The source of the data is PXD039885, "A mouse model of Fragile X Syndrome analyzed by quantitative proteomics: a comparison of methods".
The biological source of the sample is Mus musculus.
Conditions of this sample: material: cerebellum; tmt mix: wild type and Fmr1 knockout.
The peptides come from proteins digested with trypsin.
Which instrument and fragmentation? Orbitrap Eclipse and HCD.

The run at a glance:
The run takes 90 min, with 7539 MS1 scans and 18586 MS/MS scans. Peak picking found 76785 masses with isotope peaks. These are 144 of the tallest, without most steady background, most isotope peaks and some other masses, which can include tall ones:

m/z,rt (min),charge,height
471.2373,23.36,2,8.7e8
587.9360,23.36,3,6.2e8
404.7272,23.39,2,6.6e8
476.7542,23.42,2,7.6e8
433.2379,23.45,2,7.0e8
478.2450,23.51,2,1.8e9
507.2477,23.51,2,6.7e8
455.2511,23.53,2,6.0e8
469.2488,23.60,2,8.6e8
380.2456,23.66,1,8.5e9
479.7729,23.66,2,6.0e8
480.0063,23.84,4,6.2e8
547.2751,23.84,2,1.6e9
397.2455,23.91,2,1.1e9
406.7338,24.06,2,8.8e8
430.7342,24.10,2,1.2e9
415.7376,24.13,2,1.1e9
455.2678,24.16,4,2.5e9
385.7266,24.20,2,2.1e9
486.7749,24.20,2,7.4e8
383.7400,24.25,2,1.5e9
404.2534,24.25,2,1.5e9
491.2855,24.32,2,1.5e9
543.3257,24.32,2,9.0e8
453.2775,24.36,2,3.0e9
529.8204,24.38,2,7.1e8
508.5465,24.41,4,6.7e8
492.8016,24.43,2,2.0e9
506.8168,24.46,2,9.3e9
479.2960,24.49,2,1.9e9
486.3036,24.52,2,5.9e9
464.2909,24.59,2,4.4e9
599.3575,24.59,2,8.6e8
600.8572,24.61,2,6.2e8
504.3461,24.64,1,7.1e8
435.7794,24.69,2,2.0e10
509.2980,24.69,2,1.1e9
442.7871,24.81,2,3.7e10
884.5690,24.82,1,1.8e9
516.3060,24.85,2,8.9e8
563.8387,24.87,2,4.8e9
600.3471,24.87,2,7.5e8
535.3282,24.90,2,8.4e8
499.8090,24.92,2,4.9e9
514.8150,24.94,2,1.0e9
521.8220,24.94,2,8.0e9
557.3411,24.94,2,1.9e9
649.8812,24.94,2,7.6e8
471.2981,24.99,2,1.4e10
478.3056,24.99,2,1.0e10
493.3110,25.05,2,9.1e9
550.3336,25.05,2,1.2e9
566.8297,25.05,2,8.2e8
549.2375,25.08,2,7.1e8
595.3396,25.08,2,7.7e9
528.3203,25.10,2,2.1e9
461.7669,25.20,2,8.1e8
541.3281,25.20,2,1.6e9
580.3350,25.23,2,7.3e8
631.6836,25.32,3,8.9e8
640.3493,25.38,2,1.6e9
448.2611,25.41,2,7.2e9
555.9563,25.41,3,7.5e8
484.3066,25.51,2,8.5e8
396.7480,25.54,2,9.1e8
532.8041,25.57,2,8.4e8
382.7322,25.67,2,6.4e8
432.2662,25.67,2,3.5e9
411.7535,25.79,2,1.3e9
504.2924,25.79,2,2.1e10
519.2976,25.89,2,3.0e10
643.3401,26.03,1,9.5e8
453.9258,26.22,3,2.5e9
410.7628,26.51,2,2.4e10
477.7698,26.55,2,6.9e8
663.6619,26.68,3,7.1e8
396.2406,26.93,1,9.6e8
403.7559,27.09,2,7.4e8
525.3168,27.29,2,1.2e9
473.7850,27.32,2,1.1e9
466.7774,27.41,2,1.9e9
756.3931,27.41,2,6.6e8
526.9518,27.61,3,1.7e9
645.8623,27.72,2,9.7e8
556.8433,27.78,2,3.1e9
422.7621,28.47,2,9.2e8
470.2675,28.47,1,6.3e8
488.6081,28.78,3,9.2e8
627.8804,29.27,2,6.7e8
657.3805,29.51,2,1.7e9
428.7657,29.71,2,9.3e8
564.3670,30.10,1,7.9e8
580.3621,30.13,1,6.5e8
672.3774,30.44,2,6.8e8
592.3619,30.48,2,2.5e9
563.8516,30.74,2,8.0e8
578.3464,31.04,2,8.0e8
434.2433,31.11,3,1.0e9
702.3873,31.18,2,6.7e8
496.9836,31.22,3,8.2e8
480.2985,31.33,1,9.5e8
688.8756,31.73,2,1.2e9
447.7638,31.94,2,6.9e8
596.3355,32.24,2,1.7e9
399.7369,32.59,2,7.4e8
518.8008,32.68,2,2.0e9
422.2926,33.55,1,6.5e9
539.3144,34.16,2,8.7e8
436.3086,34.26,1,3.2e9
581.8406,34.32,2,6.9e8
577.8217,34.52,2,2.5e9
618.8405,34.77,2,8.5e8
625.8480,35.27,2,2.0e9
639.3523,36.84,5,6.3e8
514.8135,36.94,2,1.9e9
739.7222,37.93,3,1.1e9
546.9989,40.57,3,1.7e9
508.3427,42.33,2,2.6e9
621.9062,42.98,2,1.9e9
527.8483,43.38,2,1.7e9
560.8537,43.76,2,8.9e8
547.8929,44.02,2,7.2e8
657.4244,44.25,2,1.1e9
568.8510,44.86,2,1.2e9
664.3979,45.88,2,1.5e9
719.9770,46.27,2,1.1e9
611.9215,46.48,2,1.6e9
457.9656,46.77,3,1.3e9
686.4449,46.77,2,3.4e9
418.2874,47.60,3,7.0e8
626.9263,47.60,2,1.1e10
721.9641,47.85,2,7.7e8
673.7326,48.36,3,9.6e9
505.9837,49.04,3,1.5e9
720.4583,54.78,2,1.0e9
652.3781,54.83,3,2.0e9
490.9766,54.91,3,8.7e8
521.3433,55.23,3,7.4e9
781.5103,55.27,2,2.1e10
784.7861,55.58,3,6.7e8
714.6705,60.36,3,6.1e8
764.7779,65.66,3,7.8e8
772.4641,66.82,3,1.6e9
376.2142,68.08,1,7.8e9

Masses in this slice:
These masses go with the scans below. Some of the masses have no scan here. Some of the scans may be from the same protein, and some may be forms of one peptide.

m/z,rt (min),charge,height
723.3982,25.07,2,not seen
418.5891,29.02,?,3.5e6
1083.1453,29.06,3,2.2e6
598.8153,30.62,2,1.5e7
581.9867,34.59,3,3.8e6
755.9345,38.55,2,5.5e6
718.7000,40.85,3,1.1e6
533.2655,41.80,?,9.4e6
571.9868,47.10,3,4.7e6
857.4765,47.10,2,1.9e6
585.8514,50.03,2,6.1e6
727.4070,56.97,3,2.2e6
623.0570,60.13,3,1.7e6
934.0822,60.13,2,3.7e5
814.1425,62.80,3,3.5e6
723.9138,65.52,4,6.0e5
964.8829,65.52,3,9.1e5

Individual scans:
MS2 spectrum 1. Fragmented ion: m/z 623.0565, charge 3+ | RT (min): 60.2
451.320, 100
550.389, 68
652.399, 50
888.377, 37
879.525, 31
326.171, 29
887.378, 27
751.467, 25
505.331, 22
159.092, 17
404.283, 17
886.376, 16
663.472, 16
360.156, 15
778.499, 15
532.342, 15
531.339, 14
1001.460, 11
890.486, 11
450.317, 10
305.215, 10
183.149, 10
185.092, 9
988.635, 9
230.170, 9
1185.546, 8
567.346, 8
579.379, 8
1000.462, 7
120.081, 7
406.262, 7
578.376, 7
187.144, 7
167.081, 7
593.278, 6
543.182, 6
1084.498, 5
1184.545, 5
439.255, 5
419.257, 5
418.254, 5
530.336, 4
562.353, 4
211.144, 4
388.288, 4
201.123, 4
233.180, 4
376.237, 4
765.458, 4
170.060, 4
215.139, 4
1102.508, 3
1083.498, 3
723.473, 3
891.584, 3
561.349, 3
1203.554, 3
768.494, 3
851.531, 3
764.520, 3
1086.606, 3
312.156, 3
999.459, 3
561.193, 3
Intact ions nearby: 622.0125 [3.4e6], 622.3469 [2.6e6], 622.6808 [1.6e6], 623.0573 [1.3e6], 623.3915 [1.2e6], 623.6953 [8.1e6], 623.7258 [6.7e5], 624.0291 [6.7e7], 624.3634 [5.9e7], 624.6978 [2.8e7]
Ion assignments: {"451.320": "y1 +K[TMTpro]", "550.389": "y2 +V", "663.472": "y3 +L", "778.499": "y4 +D", "891.584": "y5 +L", "988.635": "y6 +P", "406.262": "b1 +[TMTpro]-T", "505.331": "b2 +V", "652.399": "b3 +F", "751.467": "b4 +V", "879.525": "b5 +Q", "723.473": "a4", "851.531": "a5", "183.149": "int. PL-28", "211.144": "int. PL", "326.171": "int. PLD", "439.255": "int. PLDL", "120.081": "immonium F", "305.215": "cleaved tag"}
Putative peptide: [TMTpro]-TVFVQPLDLVK[TMTpro] (0.99)

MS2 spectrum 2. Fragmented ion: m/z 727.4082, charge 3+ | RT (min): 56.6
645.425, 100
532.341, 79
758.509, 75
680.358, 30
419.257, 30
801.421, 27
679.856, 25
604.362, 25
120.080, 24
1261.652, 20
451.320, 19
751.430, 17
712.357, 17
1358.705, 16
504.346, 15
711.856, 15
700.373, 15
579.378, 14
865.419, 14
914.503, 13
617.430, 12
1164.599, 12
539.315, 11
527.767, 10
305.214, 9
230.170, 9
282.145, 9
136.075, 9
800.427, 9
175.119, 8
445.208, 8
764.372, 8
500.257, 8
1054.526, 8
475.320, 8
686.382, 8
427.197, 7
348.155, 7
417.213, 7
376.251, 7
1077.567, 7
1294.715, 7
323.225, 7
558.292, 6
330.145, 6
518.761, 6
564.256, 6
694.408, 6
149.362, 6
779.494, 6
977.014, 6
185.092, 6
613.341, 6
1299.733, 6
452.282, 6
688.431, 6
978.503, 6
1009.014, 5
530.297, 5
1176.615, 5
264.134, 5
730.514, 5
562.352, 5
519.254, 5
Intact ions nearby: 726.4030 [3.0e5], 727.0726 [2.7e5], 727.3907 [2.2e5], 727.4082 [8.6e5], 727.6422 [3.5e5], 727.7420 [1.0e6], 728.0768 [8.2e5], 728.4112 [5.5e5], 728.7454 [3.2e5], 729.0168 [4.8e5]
Ion assignments: {"175.119": "y1 +R", "564.256": "y4 +NQM[Oxidation]", "764.372": "y6 +SI", "865.419": "y7 +T", "978.503": "y8 +L", "711.856": "y12^2", "419.257": "b1 +[TMTpro]-N", "532.341": "b2 +L", "645.425": "b3 +I", "758.509": "b4 +I", "500.257": "y4-64", "613.341": "y5-64", "700.373": "y6-64", "801.421": "y7-64", "914.503": "y8-64", "1077.567": "y9-64", "1164.599": "y10-64", "1261.652": "y11-64", "1358.705": "y12-64", "679.856": "y12-64^2", "504.346": "a2", "617.430": "a3", "730.514": "a4", "185.092": "int. PS", "264.134": "int. PPS-18", "282.145": "int. PPS", "330.145": "int. PSY-18", "348.155": "int. PSY", "445.208": "int. PPSY", "558.292": "int. PPSYL", "136.075": "immonium Y", "305.214": "cleaved tag", "680.358": "y12-64^2 iso1", "712.357": "y12^2 iso1"}
Putative peptide: [TMTpro]-NLIIPPSYLTSINQM[Oxidation]R (0.99)

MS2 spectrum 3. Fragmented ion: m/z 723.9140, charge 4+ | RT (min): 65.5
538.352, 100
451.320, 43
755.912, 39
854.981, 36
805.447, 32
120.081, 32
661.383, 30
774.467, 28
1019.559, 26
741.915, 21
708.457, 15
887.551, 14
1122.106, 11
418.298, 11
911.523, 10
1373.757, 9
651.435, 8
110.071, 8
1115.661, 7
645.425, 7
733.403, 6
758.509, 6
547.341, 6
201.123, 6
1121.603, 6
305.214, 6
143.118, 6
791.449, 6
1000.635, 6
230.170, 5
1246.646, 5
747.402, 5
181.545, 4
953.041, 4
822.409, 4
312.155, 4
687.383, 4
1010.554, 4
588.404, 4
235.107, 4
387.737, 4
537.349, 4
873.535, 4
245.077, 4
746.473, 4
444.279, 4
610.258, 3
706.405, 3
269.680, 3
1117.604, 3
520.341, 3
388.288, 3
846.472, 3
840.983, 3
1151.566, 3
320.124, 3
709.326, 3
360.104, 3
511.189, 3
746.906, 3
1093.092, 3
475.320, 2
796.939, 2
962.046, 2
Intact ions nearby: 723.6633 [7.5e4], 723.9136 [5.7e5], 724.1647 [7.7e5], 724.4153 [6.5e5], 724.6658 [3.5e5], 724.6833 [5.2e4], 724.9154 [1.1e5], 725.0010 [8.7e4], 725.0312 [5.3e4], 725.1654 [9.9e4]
Ion assignments: {"451.320": "y1 +K[TMTpro]", "538.352": "y2 +S", "269.680": "y2^2", "651.435": "y3 +L", "708.457": "y4 +G", "418.298": "b1 +[TMTpro]-L", "547.341": "b2 +E", "661.383": "b3 +N", "774.467": "b4 +I", "887.551": "b5 +L", "1000.635": "b6 +L", "1115.661": "b7 +D", "1373.757": "b10 +SNG", "755.912": "b11^2 +H", "805.447": "b12^2 +V", "854.981": "b13^2 +V", "911.523": "b14^2 +L", "962.046": "b15^2 +T", "1019.559": "b16^2 +D", "1093.092": "b17^2 +F", "1121.603": "b18^2 +G", "520.341": "y2-18", "746.906": "b11-18^2", "747.402": "b11-17^2", "796.939": "b12-17^2", "846.472": "b13-17^2", "953.041": "b15-18^2", "1010.554": "b16-18^2", "746.473": "a4", "201.123": "int. LS", "320.124": "int. DFG", "110.071": "immonium H", "120.081": "immonium F", "305.214": "cleaved tag", "1122.106": "b18^2 iso1"}
Putative peptide: [TMTpro]-LENILLDSNGHVVLTDFGLSK[TMTpro] (0.99)

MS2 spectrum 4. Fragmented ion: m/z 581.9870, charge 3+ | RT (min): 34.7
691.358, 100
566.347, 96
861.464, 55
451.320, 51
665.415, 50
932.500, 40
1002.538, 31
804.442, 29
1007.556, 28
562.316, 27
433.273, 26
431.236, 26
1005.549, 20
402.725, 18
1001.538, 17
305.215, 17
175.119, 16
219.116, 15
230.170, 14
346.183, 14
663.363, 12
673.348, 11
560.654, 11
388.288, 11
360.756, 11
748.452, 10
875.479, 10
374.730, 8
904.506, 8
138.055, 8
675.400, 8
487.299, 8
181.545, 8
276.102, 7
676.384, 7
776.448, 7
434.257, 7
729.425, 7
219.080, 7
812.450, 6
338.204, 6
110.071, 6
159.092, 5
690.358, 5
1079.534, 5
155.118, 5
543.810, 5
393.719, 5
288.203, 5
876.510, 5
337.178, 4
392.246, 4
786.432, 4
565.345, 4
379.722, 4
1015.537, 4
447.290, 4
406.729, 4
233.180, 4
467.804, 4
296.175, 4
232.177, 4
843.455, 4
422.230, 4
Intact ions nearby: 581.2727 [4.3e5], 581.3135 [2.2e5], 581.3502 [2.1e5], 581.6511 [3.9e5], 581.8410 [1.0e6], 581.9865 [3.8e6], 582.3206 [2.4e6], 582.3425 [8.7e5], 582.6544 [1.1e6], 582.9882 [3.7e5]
Ion assignments: {"451.320": "y1 +K[TMTpro]", "566.347": "y2 +D", "665.415": "y3 +V", "812.450": "y4 +M[Oxidation]", "406.729": "y4^2", "433.273": "b1 +[TMTpro]-Q", "562.316": "b2 +E", "691.358": "b3 +E", "804.442": "b4 +L", "861.464": "b5 +G", "932.500": "b6 +A", "1079.534": "b7 +M[Oxidation]", "748.452": "y4-64", "374.730": "y4-64^2", "876.510": "y6-64", "673.348": "b3-18", "786.432": "b4-18", "843.455": "b5-18", "1015.537": "b7-64", "663.363": "a3", "776.448": "a4", "904.506": "a6", "560.654": "parent-64^3", "219.080": "int. AM[Oxidation]", "276.102": "int. GAM[Oxidation]", "305.215": "cleaved tag"}
Putative peptide: [TMTpro]-QEELGAM[Oxidation]VDK[TMTpro] (0.99)

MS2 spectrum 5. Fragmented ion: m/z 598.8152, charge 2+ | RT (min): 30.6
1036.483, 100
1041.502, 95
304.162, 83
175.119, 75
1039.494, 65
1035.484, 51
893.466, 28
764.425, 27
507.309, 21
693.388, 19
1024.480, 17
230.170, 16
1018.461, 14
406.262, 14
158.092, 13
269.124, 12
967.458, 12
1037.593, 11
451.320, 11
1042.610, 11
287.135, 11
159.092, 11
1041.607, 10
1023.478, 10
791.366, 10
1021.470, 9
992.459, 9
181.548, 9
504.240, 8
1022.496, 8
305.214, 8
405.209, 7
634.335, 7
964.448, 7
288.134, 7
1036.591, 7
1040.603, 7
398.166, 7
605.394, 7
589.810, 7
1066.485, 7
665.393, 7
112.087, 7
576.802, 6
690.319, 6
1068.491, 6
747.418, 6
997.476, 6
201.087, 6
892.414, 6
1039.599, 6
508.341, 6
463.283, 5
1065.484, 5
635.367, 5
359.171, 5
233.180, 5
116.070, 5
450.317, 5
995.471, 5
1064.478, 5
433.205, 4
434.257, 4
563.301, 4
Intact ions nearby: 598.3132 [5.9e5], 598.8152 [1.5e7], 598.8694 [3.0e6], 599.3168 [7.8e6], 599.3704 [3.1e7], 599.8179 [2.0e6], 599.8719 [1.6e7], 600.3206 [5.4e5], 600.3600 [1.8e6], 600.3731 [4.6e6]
Ion assignments: {"175.119": "y1 +R", "304.162": "y2 +E", "433.205": "y3 +E", "504.240": "y4 +A", "690.319": "y5 +W", "791.366": "y6 +T", "406.262": "b1 +[TMTpro]-T", "507.309": "b2 +T", "693.388": "b3 +W", "764.425": "b4 +A", "893.466": "b5 +E", "158.092": "y1-17", "287.135": "y2-17", "665.393": "a3", "589.810": "parent-18^2", "359.171": "int. TWA", "112.087": "immonium R-17", "159.092": "immonium W", "305.214": "cleaved tag"}
Putative peptide: [TMTpro]-TTWAEER (0.99)

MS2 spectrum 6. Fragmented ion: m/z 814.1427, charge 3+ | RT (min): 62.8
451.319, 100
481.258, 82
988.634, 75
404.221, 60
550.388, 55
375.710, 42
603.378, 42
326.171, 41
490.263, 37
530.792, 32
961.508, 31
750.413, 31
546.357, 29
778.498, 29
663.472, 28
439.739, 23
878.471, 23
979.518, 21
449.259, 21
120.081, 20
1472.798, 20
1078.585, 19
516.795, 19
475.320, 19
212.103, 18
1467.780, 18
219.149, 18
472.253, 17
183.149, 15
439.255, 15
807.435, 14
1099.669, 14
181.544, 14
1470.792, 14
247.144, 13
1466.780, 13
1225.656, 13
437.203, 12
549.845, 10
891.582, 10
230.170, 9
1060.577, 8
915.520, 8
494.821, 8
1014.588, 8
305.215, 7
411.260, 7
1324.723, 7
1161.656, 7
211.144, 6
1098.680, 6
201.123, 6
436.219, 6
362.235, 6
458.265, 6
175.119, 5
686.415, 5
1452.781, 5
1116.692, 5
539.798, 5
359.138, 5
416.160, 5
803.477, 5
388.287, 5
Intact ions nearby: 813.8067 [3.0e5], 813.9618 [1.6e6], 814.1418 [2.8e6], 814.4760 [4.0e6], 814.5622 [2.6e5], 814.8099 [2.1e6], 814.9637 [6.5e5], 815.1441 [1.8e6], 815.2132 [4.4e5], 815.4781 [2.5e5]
Compared with scan 1, this peptide measures about 573.26 Da heavier. The peaks in common include that scan's y1, y2, y3, y4, y5 and y6. Shifted by that mass: that scan's b1 to 979.518 (b8 here), b2 to 1078.585 (b9 here), b3 to 1225.656 (b10 here), b4 to 1324.723 (b11 here), b5 to 1452.781 (b12 here).
Ion assignments: {"451.319": "y1 +K[TMTpro]", "550.388": "y2 +V", "663.472": "y3 +L", "778.498": "y4 +D", "891.582": "y5 +L", "988.634": "y6 +P", "494.821": "y6^2", "1116.692": "y7 +Q", "362.235": "b1 +[TMTpro]-G", "475.320": "b2 +L", "546.357": "b3 +A", "603.378": "b4 +G", "750.413": "b5 +M[Oxidation]", "807.435": "b6 +G", "878.471": "b7 +A", "979.518": "b8 +T", "1078.585": "b9 +V", "1225.656": "b10 +F", "1324.723": "b11 +V", "1452.781": "b12 +Q", "1098.680": "y7-18", "1099.669": "y7-17", "549.845": "y7-18^2", "686.415": "b5-64", "915.520": "b8-64", "961.508": "b8-18", "1014.588": "b9-64", "1060.577": "b9-18", "1161.656": "b10-64", "183.149": "int. PL-28", "201.123": "int. TV", "211.144": "int. PL", "219.149": "int. VF-28", "247.144": "int. VF", "326.171": "int. PLD", "439.255": "int. PLDL", "472.253": "int. FVQP", "120.081": "immonium F", "305.215": "cleaved tag"}
Putative peptide: [TMTpro]-GLAGM[Oxidation]GATVFVQPLDLVK[TMTpro] (0.99)

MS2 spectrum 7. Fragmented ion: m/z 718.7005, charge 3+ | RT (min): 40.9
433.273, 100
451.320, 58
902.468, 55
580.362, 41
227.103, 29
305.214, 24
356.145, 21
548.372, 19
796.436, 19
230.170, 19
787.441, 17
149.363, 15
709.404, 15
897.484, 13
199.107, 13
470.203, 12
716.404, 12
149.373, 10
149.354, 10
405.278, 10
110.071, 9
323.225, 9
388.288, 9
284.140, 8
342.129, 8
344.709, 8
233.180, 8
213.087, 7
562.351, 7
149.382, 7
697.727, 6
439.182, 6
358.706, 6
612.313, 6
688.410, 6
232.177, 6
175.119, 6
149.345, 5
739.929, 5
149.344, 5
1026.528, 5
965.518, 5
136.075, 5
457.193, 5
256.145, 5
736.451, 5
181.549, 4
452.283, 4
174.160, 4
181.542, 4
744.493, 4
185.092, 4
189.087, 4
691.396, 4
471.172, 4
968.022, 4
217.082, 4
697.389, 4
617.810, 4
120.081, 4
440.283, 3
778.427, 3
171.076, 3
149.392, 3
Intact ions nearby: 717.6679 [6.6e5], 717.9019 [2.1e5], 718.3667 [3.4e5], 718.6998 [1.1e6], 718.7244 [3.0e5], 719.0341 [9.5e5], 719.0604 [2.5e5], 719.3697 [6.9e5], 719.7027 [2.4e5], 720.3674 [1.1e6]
Ion assignments: {"451.320": "y1 +K[TMTpro]", "580.362": "y2 +E", "709.404": "y3 +E", "796.436": "y4 +S", "897.484": "y5 +T", "1026.528": "y6 +E", "433.273": "b1 +[TMTpro]-Q", "716.404": "b3 +PW", "787.441": "b4 +A", "902.468": "b5 +D", "562.351": "y2-18", "691.396": "y3-18", "778.427": "y4-18", "617.810": "y8-18^2", "405.278": "a1", "688.410": "a3", "171.076": "int. TS-18", "185.092": "int. DP-28", "189.087": "int. TS", "199.107": "int. PE-28", "213.087": "int. DP", "217.082": "int. SE", "227.103": "int. PE", "256.145": "int. PW-28", "284.140": "int. PW", "342.129": "int. DPE", "356.145": "int. PEE", "457.193": "int. PEET", "470.203": "int. PWAD", "471.172": "int. DPEE", "305.214": "cleaved tag"}
Putative peptide: [TMTpro]-QPWADPEETSEEK[TMTpro] (0.99)

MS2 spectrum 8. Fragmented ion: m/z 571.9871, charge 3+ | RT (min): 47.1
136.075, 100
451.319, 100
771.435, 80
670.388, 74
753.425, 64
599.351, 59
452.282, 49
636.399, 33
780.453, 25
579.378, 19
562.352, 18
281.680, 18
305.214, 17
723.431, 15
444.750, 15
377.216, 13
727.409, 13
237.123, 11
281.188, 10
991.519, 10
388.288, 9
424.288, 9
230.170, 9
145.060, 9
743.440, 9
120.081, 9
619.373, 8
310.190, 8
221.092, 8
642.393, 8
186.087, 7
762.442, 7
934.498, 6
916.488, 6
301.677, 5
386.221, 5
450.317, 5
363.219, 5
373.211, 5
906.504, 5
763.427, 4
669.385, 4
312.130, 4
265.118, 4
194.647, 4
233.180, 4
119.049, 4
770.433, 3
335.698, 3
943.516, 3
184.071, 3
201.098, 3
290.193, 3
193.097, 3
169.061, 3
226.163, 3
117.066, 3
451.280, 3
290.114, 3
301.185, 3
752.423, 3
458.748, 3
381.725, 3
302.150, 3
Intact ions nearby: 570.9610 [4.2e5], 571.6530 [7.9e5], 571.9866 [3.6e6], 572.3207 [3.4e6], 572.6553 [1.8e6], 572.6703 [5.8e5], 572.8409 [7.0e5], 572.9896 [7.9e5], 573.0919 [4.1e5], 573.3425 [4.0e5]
Ion assignments: {"451.319": "y1 +K[TMTpro]", "226.163": "y1^2", "579.378": "y2 +Q", "290.193": "y2^2", "636.399": "y3 +G", "723.431": "y4 +S", "780.453": "y5 +G", "943.516": "y6 +Y", "452.282": "b1 +[TMTpro]-F", "599.351": "b2 +F", "670.388": "b3 +A", "771.435": "b4 +T", "934.498": "b5 +Y", "991.519": "b6 +G", "562.352": "y2-17", "281.680": "y2-17^2", "619.373": "y3-17", "310.190": "y3-17^2", "762.442": "y5-18", "763.427": "y5-17", "381.725": "y5-18^2", "753.425": "b4-18", "916.488": "b5-18", "424.288": "a1", "642.393": "a3", "743.440": "a4", "906.504": "a5", "117.066": "int. GS-28", "145.060": "int. GS", "186.087": "int. GQ", "193.097": "int. YG-28", "221.092": "int. YG", "237.123": "int. TY-28", "265.118": "int. TY", "120.081": "immonium F", "136.075": "immonium Y", "305.214": "cleaved tag"}
Putative peptide: [TMTpro]-FFATYGSGQK[TMTpro] (0.99)

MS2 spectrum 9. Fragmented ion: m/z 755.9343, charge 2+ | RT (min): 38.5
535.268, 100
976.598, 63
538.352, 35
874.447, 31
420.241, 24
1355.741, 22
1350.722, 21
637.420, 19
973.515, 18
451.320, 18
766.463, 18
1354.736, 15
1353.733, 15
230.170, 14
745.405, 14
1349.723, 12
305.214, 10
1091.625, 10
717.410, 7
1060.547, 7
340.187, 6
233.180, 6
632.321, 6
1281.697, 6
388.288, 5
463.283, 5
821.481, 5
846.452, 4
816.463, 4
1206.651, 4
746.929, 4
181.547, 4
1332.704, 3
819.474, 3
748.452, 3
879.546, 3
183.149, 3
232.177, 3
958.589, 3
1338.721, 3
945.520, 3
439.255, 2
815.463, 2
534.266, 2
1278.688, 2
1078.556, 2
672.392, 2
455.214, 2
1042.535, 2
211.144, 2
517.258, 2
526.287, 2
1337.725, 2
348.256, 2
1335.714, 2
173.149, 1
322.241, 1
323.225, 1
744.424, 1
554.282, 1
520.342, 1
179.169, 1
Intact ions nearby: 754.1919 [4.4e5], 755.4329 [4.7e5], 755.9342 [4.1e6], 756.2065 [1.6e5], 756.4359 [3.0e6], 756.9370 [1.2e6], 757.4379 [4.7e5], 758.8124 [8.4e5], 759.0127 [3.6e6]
Ion assignments: {"451.320": "y1 +K[TMTpro]", "538.352": "y2 +S", "637.420": "y3 +V", "766.463": "y4 +E", "879.546": "y5 +I", "976.598": "y6 +P", "1091.625": "y7 +D", "420.241": "b1 +[TMTpro]-D", "535.268": "b2 +D", "632.321": "b3 +P", "745.405": "b4 +I", "874.447": "b5 +E", "973.515": "b6 +V", "1060.547": "b7 +S", "520.342": "y2-18", "748.452": "y4-18", "958.589": "y6-18", "517.258": "b2-18", "1042.535": "b7-18", "717.410": "a4", "846.452": "a5", "945.520": "a6", "746.929": "parent-18^2", "183.149": "int. PI-28", "211.144": "int. PI", "340.187": "int. PIE", "439.255": "int. PIEV", "455.214": "int. DPIE", "526.287": "int. PIEVS", "305.214": "cleaved tag"}
Putative peptide: [TMTpro]-DDPIEVSK[TMTpro] (0.99)

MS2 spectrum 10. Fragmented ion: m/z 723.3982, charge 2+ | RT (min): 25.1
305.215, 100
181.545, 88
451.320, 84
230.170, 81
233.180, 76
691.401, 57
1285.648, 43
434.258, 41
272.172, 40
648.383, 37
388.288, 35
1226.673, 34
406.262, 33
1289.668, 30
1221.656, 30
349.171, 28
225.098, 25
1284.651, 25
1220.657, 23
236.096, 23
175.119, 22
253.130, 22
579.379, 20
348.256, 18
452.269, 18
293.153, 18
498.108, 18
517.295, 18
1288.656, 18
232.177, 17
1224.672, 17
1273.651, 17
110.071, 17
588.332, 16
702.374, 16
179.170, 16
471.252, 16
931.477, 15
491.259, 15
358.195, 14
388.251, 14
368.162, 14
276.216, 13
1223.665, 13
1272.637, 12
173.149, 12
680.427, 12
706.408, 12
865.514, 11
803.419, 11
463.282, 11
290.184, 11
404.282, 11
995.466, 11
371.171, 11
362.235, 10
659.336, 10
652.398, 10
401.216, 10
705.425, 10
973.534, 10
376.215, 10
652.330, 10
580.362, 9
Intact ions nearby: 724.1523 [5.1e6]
Ion assignments: {"451.320": "y1 +K[TMTpro]", "579.379": "y2 +Q", "680.427": "y3 +T", "865.514": "y5 +AN", "652.330": "b3 +[TMTpro]-M[Oxidation]EA", "517.295": "b2-64", "588.332": "b3-64", "702.374": "b4-64", "803.419": "b5-64", "931.477": "b6-64", "691.401": "parent-64^2", "305.215": "cleaved tag"}
Putative peptide: [TMTpro]-M[Oxidation]EANTQK[TMTpro] (0.90)

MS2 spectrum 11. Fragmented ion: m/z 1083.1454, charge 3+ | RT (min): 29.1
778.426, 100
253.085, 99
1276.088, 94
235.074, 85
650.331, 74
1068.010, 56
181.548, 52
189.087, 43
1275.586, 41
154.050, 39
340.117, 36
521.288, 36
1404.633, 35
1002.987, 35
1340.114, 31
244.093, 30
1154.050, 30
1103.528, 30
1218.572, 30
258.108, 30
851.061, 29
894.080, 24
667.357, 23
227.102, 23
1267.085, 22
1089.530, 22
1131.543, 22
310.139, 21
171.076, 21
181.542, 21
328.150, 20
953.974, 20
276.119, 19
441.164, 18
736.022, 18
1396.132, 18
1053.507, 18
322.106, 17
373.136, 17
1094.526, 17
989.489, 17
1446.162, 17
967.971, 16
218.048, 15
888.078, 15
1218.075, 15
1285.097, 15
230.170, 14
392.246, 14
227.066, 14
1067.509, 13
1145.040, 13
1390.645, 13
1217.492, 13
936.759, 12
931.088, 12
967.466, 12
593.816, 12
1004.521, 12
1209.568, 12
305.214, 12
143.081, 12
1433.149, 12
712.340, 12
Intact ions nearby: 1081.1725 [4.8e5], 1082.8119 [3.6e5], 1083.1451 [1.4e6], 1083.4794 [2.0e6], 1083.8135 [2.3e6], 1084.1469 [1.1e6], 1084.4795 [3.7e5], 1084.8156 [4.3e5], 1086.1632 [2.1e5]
Ion assignments: {"253.085": "y2 +M[Oxidation]S", "340.117": "y3 +S", "441.164": "y4 +T", "778.426": "b4", "1004.521": "b6 +PE", "967.466": "b14^2", "1002.987": "b15^2 +A", "1067.509": "b16^2 +E", "1218.075": "b19^2 +ATE", "1275.586": "b20^2 +D", "235.074": "y2-18", "276.119": "y3-64", "322.106": "y3-18", "593.816": "b8-18^2", "1145.040": "b18-17^2", "1209.568": "b19-17^2", "189.087": "a2", "310.139": "int. PET-18", "328.150": "int. PET", "373.136": "int. EDQ", "305.214": "cleaved tag", "967.971": "b14^2 iso1", "1218.572": "b19^2 iso1", "1276.088": "b20^2 iso1"}
Putative peptide: SEEK[TMTpro]PETVEEEDRAAEATEDQETSM[Oxidation]S (0.90)

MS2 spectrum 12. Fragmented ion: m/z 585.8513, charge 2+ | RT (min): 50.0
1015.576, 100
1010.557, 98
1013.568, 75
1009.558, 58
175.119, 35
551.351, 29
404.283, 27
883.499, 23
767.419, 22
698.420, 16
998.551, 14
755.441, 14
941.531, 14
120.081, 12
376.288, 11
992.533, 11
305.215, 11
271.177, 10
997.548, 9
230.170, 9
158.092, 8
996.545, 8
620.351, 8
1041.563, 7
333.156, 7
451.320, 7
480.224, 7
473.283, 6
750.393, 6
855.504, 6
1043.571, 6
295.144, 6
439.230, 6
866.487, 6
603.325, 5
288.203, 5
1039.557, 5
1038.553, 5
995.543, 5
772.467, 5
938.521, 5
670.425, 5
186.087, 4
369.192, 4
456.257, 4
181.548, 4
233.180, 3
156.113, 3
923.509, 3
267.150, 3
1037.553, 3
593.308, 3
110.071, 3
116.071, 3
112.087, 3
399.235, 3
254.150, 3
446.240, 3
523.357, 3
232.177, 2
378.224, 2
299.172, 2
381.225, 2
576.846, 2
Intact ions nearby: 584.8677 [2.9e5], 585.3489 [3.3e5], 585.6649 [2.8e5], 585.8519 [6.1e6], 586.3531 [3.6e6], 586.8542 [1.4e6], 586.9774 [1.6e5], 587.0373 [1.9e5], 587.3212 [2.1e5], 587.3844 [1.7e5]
Ion assignments: {"175.119": "y1 +R", "288.203": "y2 +L", "473.283": "y4 +GQ", "620.351": "y5 +F", "767.419": "y6 +F", "404.283": "b1 +[TMTpro]-V", "551.351": "b2 +F", "698.420": "b3 +F", "755.441": "b4 +G", "883.499": "b5 +Q", "158.092": "y1-17", "271.177": "y2-17", "399.235": "y3-17", "456.257": "y4-17", "603.325": "y5-17", "750.393": "y6-17", "376.288": "a1", "523.357": "a2", "670.425": "a3", "855.504": "a5", "576.846": "parent-18^2", "299.172": "int. GQL", "333.156": "int. FGQ", "446.240": "int. FGQL", "480.224": "int. FFGQ", "112.087": "immonium R-17", "120.081": "immonium F", "305.215": "cleaved tag"}
Putative peptide: [TMTpro]-VFFGQLR (0.99)

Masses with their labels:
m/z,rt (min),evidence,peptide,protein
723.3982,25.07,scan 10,[TMTpro]-M[Oxidation]EANTQK[TMTpro],Rps6ka5
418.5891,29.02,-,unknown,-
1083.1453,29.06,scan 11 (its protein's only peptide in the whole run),SEEK[TMTpro]PETVEEEDRAAEATEDQETSM[Oxidation]S,Atcay (rests on one peptide)
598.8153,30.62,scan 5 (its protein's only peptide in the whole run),[TMTpro]-TTWAEER,Lsm14b (rests on one peptide)
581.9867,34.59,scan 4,[TMTpro]-QEELGAM[Oxidation]VDK[TMTpro],Hip1r
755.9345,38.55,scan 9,[TMTpro]-DDPIEVSK[TMTpro],Nup133
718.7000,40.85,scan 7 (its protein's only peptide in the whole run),[TMTpro]-QPWADPEETSEEK[TMTpro],Slc17a6 (rests on one peptide)
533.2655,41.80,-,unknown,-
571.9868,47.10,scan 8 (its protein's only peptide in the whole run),[TMTpro]-FFATYGSGQK[TMTpro],Mrps23 (rests on one peptide)
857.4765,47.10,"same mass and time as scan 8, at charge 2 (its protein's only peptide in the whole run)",[TMTpro]-FFATYGSGQK[TMTpro],Mrps23 (rests on one peptide)
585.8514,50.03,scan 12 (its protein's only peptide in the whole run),[TMTpro]-VFFGQLR,Syvn1 (rests on one peptide)
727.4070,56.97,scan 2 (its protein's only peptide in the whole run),[TMTpro]-NLIIPPSYLTSINQM[Oxidation]R,Dgke (rests on one peptide)
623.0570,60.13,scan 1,[TMTpro]-TVFVQPLDLVK[TMTpro],Slc25a11
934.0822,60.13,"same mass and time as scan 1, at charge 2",[TMTpro]-TVFVQPLDLVK[TMTpro],Slc25a11
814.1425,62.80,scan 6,[TMTpro]-GLAGM[Oxidation]GATVFVQPLDLVK[TMTpro],Slc25a11
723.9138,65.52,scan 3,[TMTpro]-LENILLDSNGHVVLTDFGLSK[TMTpro],Rps6ka5
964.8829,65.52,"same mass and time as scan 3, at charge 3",[TMTpro]-LENILLDSNGHVVLTDFGLSK[TMTpro],Rps6ka5

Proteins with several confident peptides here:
- Scans 1 and 6: 2 peptides of Mitochondrial 2-oxoglutarate/malate carrier protein (Slc25a11, Q9CR62). These scans cover residues 29-46 of its 314 residues.
- Scans 3 and 10: 2 peptides of Ribosomal protein S6 kinase alpha-5 (Rps6ka5, Q8C050). These scans cover residues 179-199 and 460-466 of its 863 residues.